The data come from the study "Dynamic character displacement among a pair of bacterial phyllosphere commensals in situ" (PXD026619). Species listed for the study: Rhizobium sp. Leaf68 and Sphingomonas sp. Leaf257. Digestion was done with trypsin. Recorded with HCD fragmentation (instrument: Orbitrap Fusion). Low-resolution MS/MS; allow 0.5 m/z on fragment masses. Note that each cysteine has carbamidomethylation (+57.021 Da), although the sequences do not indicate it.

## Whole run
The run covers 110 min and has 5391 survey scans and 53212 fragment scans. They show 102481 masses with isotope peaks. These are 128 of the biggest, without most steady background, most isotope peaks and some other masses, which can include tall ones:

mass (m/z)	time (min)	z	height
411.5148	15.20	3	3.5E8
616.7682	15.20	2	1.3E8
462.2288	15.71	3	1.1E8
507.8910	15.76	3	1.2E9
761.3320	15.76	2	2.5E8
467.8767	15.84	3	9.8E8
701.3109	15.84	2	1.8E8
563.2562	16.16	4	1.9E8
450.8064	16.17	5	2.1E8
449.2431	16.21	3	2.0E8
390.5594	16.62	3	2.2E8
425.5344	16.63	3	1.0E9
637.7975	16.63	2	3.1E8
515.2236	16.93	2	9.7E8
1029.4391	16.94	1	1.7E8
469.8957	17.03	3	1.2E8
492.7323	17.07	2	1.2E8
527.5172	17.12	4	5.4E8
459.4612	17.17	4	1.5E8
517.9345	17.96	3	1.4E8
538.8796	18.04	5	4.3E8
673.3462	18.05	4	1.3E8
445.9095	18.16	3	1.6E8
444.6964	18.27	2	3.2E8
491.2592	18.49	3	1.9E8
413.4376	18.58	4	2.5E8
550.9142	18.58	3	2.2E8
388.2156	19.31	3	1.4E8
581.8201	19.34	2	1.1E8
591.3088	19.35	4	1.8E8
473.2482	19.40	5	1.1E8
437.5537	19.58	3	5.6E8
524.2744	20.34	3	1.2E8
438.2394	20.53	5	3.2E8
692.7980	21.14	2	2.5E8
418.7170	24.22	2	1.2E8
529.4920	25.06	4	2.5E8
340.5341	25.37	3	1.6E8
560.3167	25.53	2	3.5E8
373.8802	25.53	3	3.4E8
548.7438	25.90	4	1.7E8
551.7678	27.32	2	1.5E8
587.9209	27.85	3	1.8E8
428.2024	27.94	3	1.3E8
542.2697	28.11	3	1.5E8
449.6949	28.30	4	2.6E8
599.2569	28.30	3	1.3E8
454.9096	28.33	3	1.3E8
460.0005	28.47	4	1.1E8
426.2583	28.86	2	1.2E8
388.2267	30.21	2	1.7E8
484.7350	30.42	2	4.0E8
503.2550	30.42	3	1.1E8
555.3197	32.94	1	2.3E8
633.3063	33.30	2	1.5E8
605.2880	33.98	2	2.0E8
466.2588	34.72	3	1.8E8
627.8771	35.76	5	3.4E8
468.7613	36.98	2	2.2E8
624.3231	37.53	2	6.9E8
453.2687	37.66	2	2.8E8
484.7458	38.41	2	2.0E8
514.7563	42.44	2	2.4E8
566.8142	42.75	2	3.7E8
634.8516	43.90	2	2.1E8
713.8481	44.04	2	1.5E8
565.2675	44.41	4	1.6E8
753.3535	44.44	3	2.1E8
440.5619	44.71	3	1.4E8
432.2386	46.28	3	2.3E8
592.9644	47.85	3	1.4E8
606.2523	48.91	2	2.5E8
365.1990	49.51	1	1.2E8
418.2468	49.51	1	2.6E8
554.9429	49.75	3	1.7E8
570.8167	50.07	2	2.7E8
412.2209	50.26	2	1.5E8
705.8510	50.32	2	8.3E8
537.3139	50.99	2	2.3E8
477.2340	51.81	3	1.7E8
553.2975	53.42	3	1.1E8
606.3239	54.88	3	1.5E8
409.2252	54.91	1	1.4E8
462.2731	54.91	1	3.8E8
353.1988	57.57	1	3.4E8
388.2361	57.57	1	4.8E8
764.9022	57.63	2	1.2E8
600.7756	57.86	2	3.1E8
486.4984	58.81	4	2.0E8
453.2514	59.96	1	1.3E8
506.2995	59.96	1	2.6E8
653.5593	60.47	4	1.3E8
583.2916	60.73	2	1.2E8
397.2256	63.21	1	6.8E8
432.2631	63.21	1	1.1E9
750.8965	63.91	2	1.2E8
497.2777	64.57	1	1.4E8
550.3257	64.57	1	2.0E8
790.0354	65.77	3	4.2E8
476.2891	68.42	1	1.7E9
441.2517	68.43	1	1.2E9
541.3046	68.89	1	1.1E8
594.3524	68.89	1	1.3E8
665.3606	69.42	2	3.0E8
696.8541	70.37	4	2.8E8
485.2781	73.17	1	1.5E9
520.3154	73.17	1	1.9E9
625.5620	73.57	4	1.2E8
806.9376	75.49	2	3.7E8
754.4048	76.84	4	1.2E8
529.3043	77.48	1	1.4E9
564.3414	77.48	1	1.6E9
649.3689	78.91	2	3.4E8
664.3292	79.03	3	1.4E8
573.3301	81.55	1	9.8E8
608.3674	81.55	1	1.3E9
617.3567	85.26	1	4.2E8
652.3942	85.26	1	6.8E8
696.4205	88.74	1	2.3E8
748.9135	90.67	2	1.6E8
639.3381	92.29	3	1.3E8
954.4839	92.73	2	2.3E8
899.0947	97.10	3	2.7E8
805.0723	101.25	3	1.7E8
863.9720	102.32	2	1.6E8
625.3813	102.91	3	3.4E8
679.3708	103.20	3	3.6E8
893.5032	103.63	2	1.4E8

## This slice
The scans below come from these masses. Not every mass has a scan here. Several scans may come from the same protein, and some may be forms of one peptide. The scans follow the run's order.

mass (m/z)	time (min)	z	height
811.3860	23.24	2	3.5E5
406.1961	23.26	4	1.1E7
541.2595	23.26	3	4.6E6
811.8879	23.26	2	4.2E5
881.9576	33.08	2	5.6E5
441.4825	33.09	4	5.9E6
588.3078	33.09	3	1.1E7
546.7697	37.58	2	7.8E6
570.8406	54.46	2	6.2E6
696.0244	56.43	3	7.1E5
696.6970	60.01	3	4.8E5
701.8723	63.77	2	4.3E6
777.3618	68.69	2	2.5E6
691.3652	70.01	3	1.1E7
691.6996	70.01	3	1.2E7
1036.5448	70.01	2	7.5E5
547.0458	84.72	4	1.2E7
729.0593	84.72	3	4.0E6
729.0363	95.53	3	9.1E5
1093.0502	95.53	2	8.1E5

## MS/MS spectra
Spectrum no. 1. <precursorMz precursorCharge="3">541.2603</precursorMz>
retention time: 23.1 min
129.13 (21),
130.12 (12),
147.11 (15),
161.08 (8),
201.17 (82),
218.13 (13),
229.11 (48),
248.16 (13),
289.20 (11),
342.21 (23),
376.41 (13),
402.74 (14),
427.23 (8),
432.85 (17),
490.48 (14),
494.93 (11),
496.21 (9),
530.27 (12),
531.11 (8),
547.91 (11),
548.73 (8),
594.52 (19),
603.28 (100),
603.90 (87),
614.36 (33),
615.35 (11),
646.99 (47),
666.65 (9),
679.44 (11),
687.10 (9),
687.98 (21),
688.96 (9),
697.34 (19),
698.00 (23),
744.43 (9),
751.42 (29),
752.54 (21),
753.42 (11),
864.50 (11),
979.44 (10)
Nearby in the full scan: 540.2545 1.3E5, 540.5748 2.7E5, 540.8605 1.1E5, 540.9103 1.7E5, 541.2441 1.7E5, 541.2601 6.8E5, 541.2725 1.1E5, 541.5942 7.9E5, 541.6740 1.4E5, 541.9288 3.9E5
Peptide: VETSPEDIHGMHAAK
P(correct): 0.99
Competing matches: none
From: Pyruvate, phosphate dikinase (NS319_17875, A0A147HS28, Sphingomonas sanguinis)
Assigned peaks:
| m/z | ion |
|---|---|
| 147.11 | y1+ |
| 218.13 | y2+ |
| 289.20 | y3+ |
| 614.36 | y6+ |
| 751.42 | y7+ |
| 376.41 | y7++ |
| 864.50 | y8+ |
| 432.85 | y8++ |
| 979.44 | y9+ |
| 490.48 | y9++ |
| 603.28 | y11++ |
| 402.74 | y11+++ |
| 646.99 | y12++ |
| 697.34 | y13++ |
| 229.11 | b2+ |
| 129.13 | y1-H2O+ |
| 427.23 | b8-H2O++ |
| 201.17 | a2+ |
| 615.35 | y6+ 13C |

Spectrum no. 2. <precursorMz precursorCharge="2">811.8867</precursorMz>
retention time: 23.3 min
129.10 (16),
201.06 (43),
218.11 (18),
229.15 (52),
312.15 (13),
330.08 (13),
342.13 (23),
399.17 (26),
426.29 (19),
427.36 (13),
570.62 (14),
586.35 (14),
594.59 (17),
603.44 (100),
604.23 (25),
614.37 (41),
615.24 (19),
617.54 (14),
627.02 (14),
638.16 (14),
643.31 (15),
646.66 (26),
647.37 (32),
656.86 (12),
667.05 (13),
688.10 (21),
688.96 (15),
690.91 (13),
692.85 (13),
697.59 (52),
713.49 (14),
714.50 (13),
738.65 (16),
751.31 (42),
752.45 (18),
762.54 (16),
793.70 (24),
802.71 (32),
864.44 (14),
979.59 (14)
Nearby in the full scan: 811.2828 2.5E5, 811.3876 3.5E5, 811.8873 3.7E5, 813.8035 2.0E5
Peptide: VETSPEDIHGMHAAK with an M+1 precursor
P(correct): 0.99
Competing matches: none
From: Pyruvate, phosphate dikinase (NS319_17875, A0A147HS28, Sphingomonas sanguinis)
Assigned peaks:
| m/z | ion |
|---|---|
| 218.11 | y2+ |
| 426.29 | y4+ |
| 614.37 | y6+ |
| 751.31 | y7+ |
| 864.44 | y8+ |
| 979.59 | y9+ |
| 603.44 | y11++ |
| 697.59 | y13++ |
| 229.15 | b2+ |
| 330.08 | b3+ |
| 643.31 | b6+ |
| 129.10 | y1-H2O+ |
| 312.15 | b3-H2O+ |
| 399.17 | b4-H2O+ |
| 201.06 | a2+ |
| 802.71 | precursor-H2O++ |
| 615.24 | y6+ 13C |
| 752.45 | y7+ 13C |

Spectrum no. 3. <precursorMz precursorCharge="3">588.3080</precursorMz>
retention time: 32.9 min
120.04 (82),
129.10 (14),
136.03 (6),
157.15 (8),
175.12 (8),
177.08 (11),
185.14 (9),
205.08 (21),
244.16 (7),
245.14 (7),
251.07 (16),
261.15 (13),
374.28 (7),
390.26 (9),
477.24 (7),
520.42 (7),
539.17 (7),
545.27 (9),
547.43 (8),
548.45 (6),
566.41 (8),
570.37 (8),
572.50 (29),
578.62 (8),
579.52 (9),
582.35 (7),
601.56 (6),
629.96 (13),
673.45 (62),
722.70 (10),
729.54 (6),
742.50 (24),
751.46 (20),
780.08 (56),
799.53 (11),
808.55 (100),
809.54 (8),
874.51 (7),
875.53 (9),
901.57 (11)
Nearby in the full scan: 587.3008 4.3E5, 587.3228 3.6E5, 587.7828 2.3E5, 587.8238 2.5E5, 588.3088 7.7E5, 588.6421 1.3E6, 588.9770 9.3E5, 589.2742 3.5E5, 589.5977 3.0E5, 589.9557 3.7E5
Peptide: FGGGVSDGGKGDKNLLGGK
P(correct): 0.99
Competing matches: none
From: Pyruvate, phosphate dikinase (NS319_17875, A0A147HS28, Sphingomonas sanguinis)
Assigned peaks:
| m/z | ion |
|---|---|
| 261.15 | y3+ |
| 374.28 | y4+ |
| 601.56 | y6+ |
| 729.54 | y7+ |
| 901.57 | y9+ |
| 572.50 | y12++ |
| 673.45 | y14++ |
| 722.70 | y15++ |
| 751.46 | y16++ |
| 780.08 | y17++ |
| 520.42 | y17+++ |
| 808.55 | y18++ |
| 205.08 | b2+ |
| 129.10 | y1-H2O+ |
| 742.50 | y16-H2O++ |
| 799.53 | y18-H2O++ |
| 177.08 | a2+ |
| 390.26 | a5+ |
| 477.24 | a6+ |
| 629.96 | y13++ or b14-H2O++ |
| 120.04 | Imm-F |

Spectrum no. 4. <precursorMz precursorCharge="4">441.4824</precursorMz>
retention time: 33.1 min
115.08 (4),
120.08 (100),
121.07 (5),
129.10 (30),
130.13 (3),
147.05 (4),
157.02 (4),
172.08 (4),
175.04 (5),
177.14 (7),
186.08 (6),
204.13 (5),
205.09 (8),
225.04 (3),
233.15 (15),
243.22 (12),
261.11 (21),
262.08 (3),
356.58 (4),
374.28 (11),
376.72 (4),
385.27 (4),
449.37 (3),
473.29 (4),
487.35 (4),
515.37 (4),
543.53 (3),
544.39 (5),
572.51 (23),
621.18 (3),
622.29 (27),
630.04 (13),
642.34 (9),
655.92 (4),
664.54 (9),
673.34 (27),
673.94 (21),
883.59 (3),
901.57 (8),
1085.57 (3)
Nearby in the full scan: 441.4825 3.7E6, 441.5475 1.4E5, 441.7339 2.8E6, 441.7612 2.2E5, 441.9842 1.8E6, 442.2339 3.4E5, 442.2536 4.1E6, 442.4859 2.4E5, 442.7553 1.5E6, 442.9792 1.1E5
Same neutral mass as scan 3, at another charge and at about the same time. The peaks in common include scan 3's b2+, y3+, y4+, y9+, y12++ and y14++.
Peptide: FGGGVSDGGKGDKNLLGGK
P(correct): 0.99
Competing matches: none
From: Pyruvate, phosphate dikinase (NS319_17875, A0A147HS28, Sphingomonas sanguinis)
Assigned peaks:
| m/z | ion |
|---|---|
| 147.05 | y1+ |
| 204.13 | y2+ |
| 261.11 | y3+ |
| 374.28 | y4+ |
| 487.35 | y5+ |
| 901.57 | y9+ |
| 515.37 | y10++ |
| 572.51 | y12++ |
| 673.34 | y14++ |
| 205.09 | b2+ |
| 129.10 | y1-H2O+ |
| 186.08 | y2-H2O+ |
| 243.22 | y3-H2O+ |
| 883.59 | y9-H2O+ |
| 664.54 | y14-H2O++ |
| 177.14 | a2+ |
| 630.04 | y13++ or b14-H2O++ |
| 120.08 | Imm-F |

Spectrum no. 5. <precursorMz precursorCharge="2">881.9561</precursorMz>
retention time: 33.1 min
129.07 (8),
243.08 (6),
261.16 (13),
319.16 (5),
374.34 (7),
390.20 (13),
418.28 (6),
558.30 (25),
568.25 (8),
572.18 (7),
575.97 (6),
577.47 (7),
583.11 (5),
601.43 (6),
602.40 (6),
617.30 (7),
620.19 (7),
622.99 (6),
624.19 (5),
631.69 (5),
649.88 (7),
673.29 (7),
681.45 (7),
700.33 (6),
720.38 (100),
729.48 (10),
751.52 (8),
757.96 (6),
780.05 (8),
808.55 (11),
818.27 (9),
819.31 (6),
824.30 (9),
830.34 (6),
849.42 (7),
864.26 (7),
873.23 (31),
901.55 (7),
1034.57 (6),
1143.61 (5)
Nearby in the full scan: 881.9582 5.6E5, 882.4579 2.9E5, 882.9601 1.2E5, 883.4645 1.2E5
Same neutral mass as scan 4, at another charge and at about the same time. Shared peaks include that scan's y3+, y4+, y9+ and y14++.
Peptide: FGGGVSDGGKGDKNLLGGK
P(correct): 0.99
Competing matches: none
From: Pyruvate, phosphate dikinase (NS319_17875, A0A147HS28, Sphingomonas sanguinis)
Assigned peaks:
| m/z | ion |
|---|---|
| 261.16 | y3+ |
| 374.34 | y4+ |
| 601.43 | y6+ |
| 729.48 | y7+ |
| 901.55 | y9+ |
| 1143.61 | y12+ |
| 673.29 | y14++ |
| 751.52 | y16++ |
| 780.05 | y17++ |
| 808.55 | y18++ |
| 319.16 | b4+ |
| 418.28 | b5+ |
| 620.19 | b7+ |
| 1034.57 | b12+ |
| 129.07 | y1-H2O+ |
| 243.08 | y3-H2O+ |
| 390.20 | a5+ |
| 873.23 | precursor-H2O++ |

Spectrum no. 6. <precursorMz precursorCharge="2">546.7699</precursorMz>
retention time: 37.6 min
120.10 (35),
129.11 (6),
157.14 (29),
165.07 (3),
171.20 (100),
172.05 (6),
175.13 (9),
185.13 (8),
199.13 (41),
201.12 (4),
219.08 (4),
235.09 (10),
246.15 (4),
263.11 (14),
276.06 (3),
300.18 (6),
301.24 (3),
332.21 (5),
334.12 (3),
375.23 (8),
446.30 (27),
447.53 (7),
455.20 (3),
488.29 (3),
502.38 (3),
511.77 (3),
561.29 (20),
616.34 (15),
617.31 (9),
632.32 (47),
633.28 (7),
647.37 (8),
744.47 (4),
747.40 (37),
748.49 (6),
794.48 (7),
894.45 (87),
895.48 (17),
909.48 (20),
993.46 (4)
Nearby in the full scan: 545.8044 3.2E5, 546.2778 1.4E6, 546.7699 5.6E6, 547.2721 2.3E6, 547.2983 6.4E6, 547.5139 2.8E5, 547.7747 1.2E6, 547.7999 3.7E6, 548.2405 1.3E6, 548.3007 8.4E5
Peptide: VVFDADAAER
P(correct): 0.99
Competing matches: none
From: Pyruvate, phosphate dikinase (NS319_17875, A0A147HS28, Sphingomonas sanguinis)
Assigned peaks:
| m/z | ion |
|---|---|
| 175.13 | y1+ |
| 375.23 | y3+ |
| 446.30 | y4+ |
| 561.29 | y5+ |
| 632.32 | y6+ |
| 747.40 | y7+ |
| 894.45 | y8+ |
| 993.46 | y9+ |
| 199.13 | b2+ |
| 647.37 | b6+ |
| 157.14 | y1-H2O+ |
| 488.29 | y9-H2O++ |
| 171.20 | a2+ |
| 120.10 | Imm-F |
| 633.28 | y6+ 13C |
| 748.49 | y7+ 13C |
| 895.48 | y8+ 13C |

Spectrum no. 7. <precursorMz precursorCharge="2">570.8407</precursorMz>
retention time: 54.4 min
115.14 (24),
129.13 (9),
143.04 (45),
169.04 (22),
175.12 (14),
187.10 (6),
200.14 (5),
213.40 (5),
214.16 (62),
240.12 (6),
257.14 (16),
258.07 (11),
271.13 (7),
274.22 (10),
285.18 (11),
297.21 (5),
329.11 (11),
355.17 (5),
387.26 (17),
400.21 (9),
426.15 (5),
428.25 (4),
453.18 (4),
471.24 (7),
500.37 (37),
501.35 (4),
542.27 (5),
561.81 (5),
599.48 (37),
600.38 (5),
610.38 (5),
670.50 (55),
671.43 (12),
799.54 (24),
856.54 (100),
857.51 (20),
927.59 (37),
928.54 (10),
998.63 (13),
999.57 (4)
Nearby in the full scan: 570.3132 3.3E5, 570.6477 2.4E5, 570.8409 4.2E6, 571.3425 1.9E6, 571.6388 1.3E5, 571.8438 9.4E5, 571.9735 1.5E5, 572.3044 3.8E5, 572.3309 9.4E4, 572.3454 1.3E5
Peptide: AAAAGEAVILVR
P(correct): 0.99
Competing matches: none
From: Pyruvate, phosphate dikinase (NS319_17875, A0A147HS28, Sphingomonas sanguinis)
Assigned peaks:
| m/z | ion |
|---|---|
| 175.12 | y1+ |
| 274.22 | y2+ |
| 387.26 | y3+ |
| 500.37 | y4+ |
| 599.48 | y5+ |
| 670.50 | y6+ |
| 799.54 | y7+ |
| 400.21 | y7++ |
| 856.54 | y8+ |
| 927.59 | y9+ |
| 998.63 | y10+ |
| 143.04 | b2+ |
| 214.16 | b3+ |
| 285.18 | b4+ |
| 471.24 | b6+ |
| 542.27 | b7+ |
| 453.18 | b6-H2O+ |
| 115.14 | a2+ |
| 257.14 | a4+ or y2-NH3+ |
| 561.81 | precursor-H2O++ |
| 501.35 | y4+ 13C |
| 600.38 | y5+ 13C |
| 671.43 | y6+ 13C |
| 857.51 | y8+ 13C |
| 928.54 | y9+ 13C |
| 999.57 | y10+ 13C |

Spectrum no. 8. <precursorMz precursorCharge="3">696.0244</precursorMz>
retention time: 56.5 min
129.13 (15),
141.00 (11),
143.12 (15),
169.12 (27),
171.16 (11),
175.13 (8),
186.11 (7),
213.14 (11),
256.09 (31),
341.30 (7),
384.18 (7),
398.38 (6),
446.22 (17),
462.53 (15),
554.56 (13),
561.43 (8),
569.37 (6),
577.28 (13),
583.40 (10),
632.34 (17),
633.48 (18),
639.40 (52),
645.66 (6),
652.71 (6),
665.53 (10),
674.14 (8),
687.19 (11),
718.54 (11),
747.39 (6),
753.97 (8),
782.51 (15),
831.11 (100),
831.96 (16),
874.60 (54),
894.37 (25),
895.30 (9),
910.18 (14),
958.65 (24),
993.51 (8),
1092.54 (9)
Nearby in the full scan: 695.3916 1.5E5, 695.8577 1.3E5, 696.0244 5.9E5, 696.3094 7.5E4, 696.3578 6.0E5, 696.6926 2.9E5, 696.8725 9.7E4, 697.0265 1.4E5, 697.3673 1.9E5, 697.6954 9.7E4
Compared with scan 6, the neutral mass is about 993.53 Da heavier. Shared peaks include that scan's y1+, y4+, y5+, y6+, y7+, y8+ and y9+.
Peptide: GLPASPGAASGKVVFDADAAER
P(correct): 0.99
Competing matches: none
From: Pyruvate, phosphate dikinase (NS319_17875, A0A147HS28, Sphingomonas sanguinis)
Assigned peaks:
| m/z | ion |
|---|---|
| 175.13 | y1+ |
| 446.22 | y4+ |
| 561.43 | y5+ |
| 632.34 | y6+ |
| 747.39 | y7+ |
| 894.37 | y8+ |
| 993.51 | y9+ |
| 1092.54 | y10+ |
| 639.40 | y12++ |
| 718.54 | y14++ |
| 753.97 | y15++ |
| 782.51 | y16++ |
| 831.11 | y17++ |
| 554.56 | y17+++ |
| 874.60 | y18++ |
| 583.40 | y18+++ |
| 910.18 | y19++ |
| 958.65 | y20++ |
| 171.16 | b2+ |
| 143.12 | a2+ |
| 398.38 | a5+ |
| 633.48 | b8-H2O+ or y20-H2O+++ |
| 895.30 | y8+ 13C |

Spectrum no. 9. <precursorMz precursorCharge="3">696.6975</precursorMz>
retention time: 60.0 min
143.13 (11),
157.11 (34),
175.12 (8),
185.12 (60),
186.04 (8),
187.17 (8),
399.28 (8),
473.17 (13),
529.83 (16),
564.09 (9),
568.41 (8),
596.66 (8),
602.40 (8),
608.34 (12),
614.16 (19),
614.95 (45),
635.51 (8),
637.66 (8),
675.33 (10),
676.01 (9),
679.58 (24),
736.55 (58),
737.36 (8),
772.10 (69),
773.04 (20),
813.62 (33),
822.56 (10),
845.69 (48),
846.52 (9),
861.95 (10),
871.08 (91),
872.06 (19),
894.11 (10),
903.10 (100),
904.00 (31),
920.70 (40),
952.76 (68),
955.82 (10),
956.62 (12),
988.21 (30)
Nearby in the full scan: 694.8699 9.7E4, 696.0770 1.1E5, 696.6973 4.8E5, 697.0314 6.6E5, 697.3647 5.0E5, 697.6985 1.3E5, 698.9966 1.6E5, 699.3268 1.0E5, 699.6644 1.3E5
Peptide: IAVDM[+15.9949]ANEGLITREEAIAR
P(correct): 0.99
Competing matches: none
From: Pyruvate, phosphate dikinase (NS319_17875, A0A147HS28, Sphingomonas sanguinis)
Assigned peaks:
| m/z | ion |
|---|---|
| 175.12 | y1+ |
| 473.17 | y8++ |
| 529.83 | y9++ |
| 614.95 | y11++ |
| 679.58 | y12++ |
| 736.55 | y13++ |
| 772.10 | y14++ |
| 845.69 | y15++ |
| 903.10 | y16++ |
| 602.40 | y16+++ |
| 952.76 | y17++ |
| 635.51 | y17+++ |
| 988.21 | y18++ |
| 185.12 | b2+ |
| 399.28 | b4+ |
| 894.11 | y16-H2O++ |
| 157.11 | a2+ or y1-H2O+ |

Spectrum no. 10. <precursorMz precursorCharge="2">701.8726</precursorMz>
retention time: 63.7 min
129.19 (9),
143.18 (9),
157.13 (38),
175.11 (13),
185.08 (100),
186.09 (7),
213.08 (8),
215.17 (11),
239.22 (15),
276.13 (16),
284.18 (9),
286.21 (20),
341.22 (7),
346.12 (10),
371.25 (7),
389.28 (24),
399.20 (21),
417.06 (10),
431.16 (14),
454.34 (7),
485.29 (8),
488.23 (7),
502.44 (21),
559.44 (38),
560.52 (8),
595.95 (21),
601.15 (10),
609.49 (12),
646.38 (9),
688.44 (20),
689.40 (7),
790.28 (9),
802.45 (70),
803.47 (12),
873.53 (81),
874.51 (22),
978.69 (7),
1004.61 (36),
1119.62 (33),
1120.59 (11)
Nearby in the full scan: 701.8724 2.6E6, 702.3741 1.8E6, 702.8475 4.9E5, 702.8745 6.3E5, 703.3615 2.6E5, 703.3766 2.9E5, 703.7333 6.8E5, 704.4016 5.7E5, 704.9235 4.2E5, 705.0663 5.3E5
Against scan 9, this peptide measures about 685.34 Da lighter. Shared peaks include that scan's b2+, b4+ and y1+.
Peptide: IAVDMANEGLITR
P(correct): 0.99
Competing matches: none
From: Pyruvate, phosphate dikinase (NS319_17875, A0A147HS28, Sphingomonas sanguinis)
Assigned peaks:
| m/z | ion |
|---|---|
| 175.11 | y1+ |
| 276.13 | y2+ |
| 389.28 | y3+ |
| 502.44 | y4+ |
| 559.44 | y5+ |
| 688.44 | y6+ |
| 802.45 | y7+ |
| 873.53 | y8+ |
| 1004.61 | y9+ |
| 1119.62 | y10+ |
| 185.08 | b2+ |
| 284.18 | b3+ |
| 399.20 | b4+ |
| 485.29 | y4-NH3+ |
| 157.13 | a2+ |
| 601.15 | b6+ or y11-H2O++ |
| 689.40 | y6+ 13C |
| 803.47 | y7+ 13C |
| 874.51 | y8+ 13C |
| 1120.59 | y10+ 13C |

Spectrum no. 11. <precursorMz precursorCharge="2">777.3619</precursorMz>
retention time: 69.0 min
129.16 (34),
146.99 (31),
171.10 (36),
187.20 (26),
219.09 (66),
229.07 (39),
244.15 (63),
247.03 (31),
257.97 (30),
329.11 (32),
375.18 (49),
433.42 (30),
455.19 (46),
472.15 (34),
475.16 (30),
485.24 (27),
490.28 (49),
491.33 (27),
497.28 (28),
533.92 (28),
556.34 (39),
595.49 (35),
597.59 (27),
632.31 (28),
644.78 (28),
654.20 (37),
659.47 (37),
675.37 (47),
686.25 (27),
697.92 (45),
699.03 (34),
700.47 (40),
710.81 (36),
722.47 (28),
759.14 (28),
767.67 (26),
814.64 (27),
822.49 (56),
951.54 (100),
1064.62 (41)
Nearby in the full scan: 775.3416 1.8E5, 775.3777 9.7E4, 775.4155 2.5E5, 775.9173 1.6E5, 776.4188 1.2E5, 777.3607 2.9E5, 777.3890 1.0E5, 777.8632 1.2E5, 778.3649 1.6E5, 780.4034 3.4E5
Peptide: DMQDIEFTVEQAK
P(correct): 0.99
Competing matches: none
From: Pyruvate, phosphate dikinase (NS319_17875, A0A147HS28, Sphingomonas sanguinis)
Assigned peaks:
| m/z | ion |
|---|---|
| 475.16 | y4+ |
| 675.37 | y6+ |
| 822.49 | y7+ |
| 951.54 | y8+ |
| 1064.62 | y9+ |
| 247.03 | b2+ |
| 375.18 | b3+ |
| 490.28 | b4+ |
| 129.16 | y1-H2O+ |
| 229.07 | b2-H2O+ |
| 472.15 | b4-H2O+ |
| 219.09 | a2+ |

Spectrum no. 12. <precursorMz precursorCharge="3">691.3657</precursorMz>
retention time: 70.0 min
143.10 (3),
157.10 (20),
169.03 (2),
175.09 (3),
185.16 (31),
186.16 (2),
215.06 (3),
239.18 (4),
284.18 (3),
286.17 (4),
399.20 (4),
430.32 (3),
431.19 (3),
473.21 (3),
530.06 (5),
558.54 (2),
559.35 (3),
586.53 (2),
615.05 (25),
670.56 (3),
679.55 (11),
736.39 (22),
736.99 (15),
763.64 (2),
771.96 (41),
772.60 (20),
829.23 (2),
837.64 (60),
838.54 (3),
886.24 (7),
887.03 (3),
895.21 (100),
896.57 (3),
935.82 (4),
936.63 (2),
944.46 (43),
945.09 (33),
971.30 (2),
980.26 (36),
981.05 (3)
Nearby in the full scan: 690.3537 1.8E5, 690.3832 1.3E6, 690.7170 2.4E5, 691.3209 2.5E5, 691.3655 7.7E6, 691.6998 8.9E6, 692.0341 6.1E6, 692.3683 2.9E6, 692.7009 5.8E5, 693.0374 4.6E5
Relative to scan 9, the neutral mass is about 16.00 Da lighter. Shared peaks include scan 9's b2+, b4+, y1+, y8++, y12++, y13++ and y14++. Shifted by that mass, divided by the ion's charge: that scan's y15++ to 837.64, y16++ to 895.21, y17++ to 944.46, y18++ to 980.26.
Peptide: IAVDMANEGLITREEAIAR
P(correct): 0.99
Competing matches: none
From: Pyruvate, phosphate dikinase (NS319_17875, A0A147HS28, Sphingomonas sanguinis)
Assigned peaks:
| m/z | ion |
|---|---|
| 175.09 | y1+ |
| 430.32 | y4+ |
| 559.35 | y5+ |
| 473.21 | y8++ |
| 586.53 | y10++ |
| 679.55 | y12++ |
| 736.39 | y13++ |
| 771.96 | y14++ |
| 837.64 | y15++ |
| 895.21 | y16++ |
| 944.46 | y17++ |
| 980.26 | y18++ |
| 185.16 | b2+ |
| 284.18 | b3+ |
| 399.20 | b4+ |
| 157.10 | a2+ or y1-H2O+ |
| 615.05 | y11++ or b12++ |

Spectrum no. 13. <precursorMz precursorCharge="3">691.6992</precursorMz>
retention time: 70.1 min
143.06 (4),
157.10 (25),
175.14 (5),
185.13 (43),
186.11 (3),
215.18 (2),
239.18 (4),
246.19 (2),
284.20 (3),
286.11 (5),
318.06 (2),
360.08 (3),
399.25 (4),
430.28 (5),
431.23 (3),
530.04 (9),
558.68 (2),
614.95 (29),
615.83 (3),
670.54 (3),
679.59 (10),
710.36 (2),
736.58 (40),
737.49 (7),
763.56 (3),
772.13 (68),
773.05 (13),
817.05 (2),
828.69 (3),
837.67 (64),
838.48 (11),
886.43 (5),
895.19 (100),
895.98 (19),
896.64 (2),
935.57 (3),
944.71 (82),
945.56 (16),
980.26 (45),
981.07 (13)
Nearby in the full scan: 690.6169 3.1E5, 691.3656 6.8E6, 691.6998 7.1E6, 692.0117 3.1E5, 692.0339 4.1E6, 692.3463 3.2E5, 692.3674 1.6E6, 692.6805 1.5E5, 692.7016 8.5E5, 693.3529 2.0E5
Peptide: IAVDMANEGLITREEAIAR with an M+1 precursor
P(correct): 0.99
Competing matches: none
From: Pyruvate, phosphate dikinase (NS319_17875, A0A147HS28, Sphingomonas sanguinis)
Assigned peaks:
| m/z | ion |
|---|---|
| 175.14 | y1+ |
| 246.19 | y2+ |
| 430.28 | y4+ |
| 945.56 | y8+ |
| 530.04 | y9++ |
| 679.59 | y12++ |
| 736.58 | y13++ |
| 772.13 | y14++ |
| 837.67 | y15++ |
| 895.19 | y16++ |
| 944.71 | y17++ |
| 980.26 | y18++ |
| 185.13 | b2+ |
| 284.20 | b3+ |
| 399.25 | b4+ |
| 935.57 | y17-H2O++ |
| 157.10 | a2+ or y1-H2O+ |
| 614.95 | b12++ or y11++ |

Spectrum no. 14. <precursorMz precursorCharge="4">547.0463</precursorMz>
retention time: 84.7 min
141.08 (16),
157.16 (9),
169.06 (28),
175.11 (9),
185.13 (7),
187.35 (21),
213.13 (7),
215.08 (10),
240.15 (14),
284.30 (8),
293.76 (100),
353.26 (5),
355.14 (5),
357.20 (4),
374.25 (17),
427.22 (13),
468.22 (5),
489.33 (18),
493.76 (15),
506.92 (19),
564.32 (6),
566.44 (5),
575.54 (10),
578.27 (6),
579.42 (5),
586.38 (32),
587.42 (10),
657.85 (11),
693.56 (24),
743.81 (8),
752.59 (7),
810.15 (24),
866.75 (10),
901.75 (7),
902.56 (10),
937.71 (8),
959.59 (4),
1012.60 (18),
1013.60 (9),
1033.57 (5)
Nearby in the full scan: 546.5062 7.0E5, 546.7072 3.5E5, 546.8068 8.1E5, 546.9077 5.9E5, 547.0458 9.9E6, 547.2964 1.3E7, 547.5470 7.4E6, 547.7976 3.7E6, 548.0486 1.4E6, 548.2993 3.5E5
Peptide: VDPAALDQLLHPTLDPDAKR
P(correct): 0.99
Competing matches: none
From: Pyruvate, phosphate dikinase (NS319_17875, A0A147HS28, Sphingomonas sanguinis)
Assigned peaks:
| m/z | ion |
|---|---|
| 175.11 | y1+ |
| 374.25 | y3+ |
| 489.33 | y4+ |
| 586.38 | y5+ |
| 293.76 | y5++ |
| 1012.60 | y9+ |
| 506.92 | y9++ |
| 575.54 | y10++ |
| 752.59 | y13++ |
| 810.15 | y14++ |
| 866.75 | y15++ |
| 937.71 | y17++ |
| 657.85 | y18+++ |
| 215.08 | b2+ |
| 157.16 | y1-H2O+ |
| 357.20 | y3-NH3+ |
| 566.44 | y10-H2O++ |
| 355.14 | a4+ |
| 1013.60 | y9+ 13C |

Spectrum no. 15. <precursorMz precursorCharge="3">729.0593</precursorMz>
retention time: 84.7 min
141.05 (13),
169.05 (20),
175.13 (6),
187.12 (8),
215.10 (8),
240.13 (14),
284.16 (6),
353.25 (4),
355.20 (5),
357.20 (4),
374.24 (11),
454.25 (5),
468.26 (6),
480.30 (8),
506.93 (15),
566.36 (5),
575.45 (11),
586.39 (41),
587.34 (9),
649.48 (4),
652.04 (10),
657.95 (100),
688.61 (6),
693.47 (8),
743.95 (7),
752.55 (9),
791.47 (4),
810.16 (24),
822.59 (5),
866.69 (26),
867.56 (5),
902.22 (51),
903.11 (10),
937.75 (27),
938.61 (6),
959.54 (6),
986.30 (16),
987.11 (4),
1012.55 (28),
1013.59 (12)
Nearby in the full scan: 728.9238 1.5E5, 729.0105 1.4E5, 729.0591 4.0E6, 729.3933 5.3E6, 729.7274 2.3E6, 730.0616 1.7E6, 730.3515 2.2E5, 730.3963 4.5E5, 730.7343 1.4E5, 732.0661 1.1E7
The same neutral mass as scan 14, at another charge and at about the same time. Recurring here: scan 14's y9+, y9++, y10++, y13++, y14++, y15++, y17++ and y18+++.
Peptide: VDPAALDQLLHPTLDPDAKR
P(correct): 0.99
Competing matches: none
From: Pyruvate, phosphate dikinase (NS319_17875, A0A147HS28, Sphingomonas sanguinis)
Assigned peaks:
| m/z | ion |
|---|---|
| 175.13 | y1+ |
| 374.24 | y3+ |
| 586.39 | y5+ |
| 1012.55 | y9+ |
| 506.93 | y9++ |
| 575.45 | y10++ |
| 688.61 | y12++ |
| 752.55 | y13++ |
| 810.16 | y14++ |
| 866.69 | y15++ |
| 902.22 | y16++ |
| 937.75 | y17++ |
| 986.30 | y18++ |
| 657.95 | y18+++ |
| 215.10 | b2+ |
| 454.25 | b5+ |
| 357.20 | y3-NH3+ |
| 566.36 | y10-H2O++ |
| 791.47 | b15-H2O++ |
| 187.12 | a2+ |
| 284.16 | a3+ |
| 355.20 | a4+ |
| 1013.59 | y9+ 13C |

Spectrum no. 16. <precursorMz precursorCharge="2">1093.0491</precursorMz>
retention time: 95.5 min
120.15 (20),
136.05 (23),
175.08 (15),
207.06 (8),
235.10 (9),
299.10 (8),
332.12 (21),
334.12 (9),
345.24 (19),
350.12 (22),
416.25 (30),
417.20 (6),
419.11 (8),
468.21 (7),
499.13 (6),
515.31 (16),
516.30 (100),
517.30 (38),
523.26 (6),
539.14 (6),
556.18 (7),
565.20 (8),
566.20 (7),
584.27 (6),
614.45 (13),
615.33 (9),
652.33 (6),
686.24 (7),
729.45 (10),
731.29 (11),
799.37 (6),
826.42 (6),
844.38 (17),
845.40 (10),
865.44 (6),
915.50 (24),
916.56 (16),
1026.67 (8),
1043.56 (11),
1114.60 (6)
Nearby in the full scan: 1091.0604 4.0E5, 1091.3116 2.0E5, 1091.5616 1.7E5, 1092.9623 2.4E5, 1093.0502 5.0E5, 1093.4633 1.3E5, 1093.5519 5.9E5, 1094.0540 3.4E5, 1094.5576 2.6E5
Peptide: AYYGEFLINAQGEDVVAGIR
P(correct): 0.99
Competing matches: none
From: Pyruvate, phosphate dikinase (NS319_17875, A0A147HS28, Sphingomonas sanguinis)
Assigned peaks:
| m/z | ion |
|---|---|
| 175.08 | y1+ |
| 345.24 | y3+ |
| 416.25 | y4+ |
| 515.31 | y5+ |
| 614.45 | y6+ |
| 729.45 | y7+ |
| 915.50 | y9+ |
| 1043.56 | y10+ |
| 235.10 | b2+ |
| 584.27 | b5+ |
| 731.29 | b6+ |
| 844.38 | b7+ |
| 826.42 | b7-H2O+ |
| 207.06 | a2+ |
| 556.18 | a5+ |
| 120.15 | Imm-F |
| 136.05 | Imm-Y |
| 417.20 | y4+ 13C |
| 845.40 | b7+ 13C |
| 916.56 | y9+ 13C |

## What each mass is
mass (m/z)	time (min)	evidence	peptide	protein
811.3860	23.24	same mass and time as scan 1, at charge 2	VETSPEDIHGMHAAK	Pyruvate, phosphate dikinase (A0A147HS28)
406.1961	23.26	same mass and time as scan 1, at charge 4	VETSPEDIHGMHAAK	Pyruvate, phosphate dikinase (A0A147HS28)
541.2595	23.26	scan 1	VETSPEDIHGMHAAK	Pyruvate, phosphate dikinase (A0A147HS28)
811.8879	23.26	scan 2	VETSPEDIHGMHAAK with an M+1 precursor	Pyruvate, phosphate dikinase (A0A147HS28)
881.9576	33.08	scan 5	FGGGVSDGGKGDKNLLGGK	Pyruvate, phosphate dikinase (A0A147HS28)
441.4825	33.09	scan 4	FGGGVSDGGKGDKNLLGGK	Pyruvate, phosphate dikinase (A0A147HS28)
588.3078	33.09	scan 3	FGGGVSDGGKGDKNLLGGK	Pyruvate, phosphate dikinase (A0A147HS28)
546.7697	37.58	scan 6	VVFDADAAER	Pyruvate, phosphate dikinase (A0A147HS28)
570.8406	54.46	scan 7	AAAAGEAVILVR	Pyruvate, phosphate dikinase (A0A147HS28)
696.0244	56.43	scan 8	GLPASPGAASGKVVFDADAAER	Pyruvate, phosphate dikinase (A0A147HS28)
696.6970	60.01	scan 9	IAVDM[+15.9949]ANEGLITREEAIAR	Pyruvate, phosphate dikinase (A0A147HS28)
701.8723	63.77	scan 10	IAVDMANEGLITR	Pyruvate, phosphate dikinase (A0A147HS28)
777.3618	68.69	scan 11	DMQDIEFTVEQAK	Pyruvate, phosphate dikinase (A0A147HS28)
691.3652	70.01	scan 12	IAVDMANEGLITREEAIAR	Pyruvate, phosphate dikinase (A0A147HS28)
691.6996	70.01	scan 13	IAVDMANEGLITREEAIAR with an M+1 precursor	Pyruvate, phosphate dikinase (A0A147HS28)
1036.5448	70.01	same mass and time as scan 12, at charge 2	IAVDMANEGLITREEAIAR	Pyruvate, phosphate dikinase (A0A147HS28)
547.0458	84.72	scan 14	VDPAALDQLLHPTLDPDAKR	Pyruvate, phosphate dikinase (A0A147HS28)
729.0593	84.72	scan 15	VDPAALDQLLHPTLDPDAKR	Pyruvate, phosphate dikinase (A0A147HS28)
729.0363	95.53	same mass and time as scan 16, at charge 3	AYYGEFLINAQGEDVVAGIR	Pyruvate, phosphate dikinase (A0A147HS28)
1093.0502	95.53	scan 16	AYYGEFLINAQGEDVVAGIR	Pyruvate, phosphate dikinase (A0A147HS28)

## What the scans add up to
- Scans 1, 2, 3, 4, 5, 6, 7, 8, 9, 10, 11, 12, 13, 14, 15 and 16: 10 peptides of Pyruvate, phosphate dikinase (NS319_17875, A0A147HS28, Sphingomonas sanguinis). These scans cover residues 7-25, 269-288, 332-344, 363-401 and 407-455 of its 886 residues.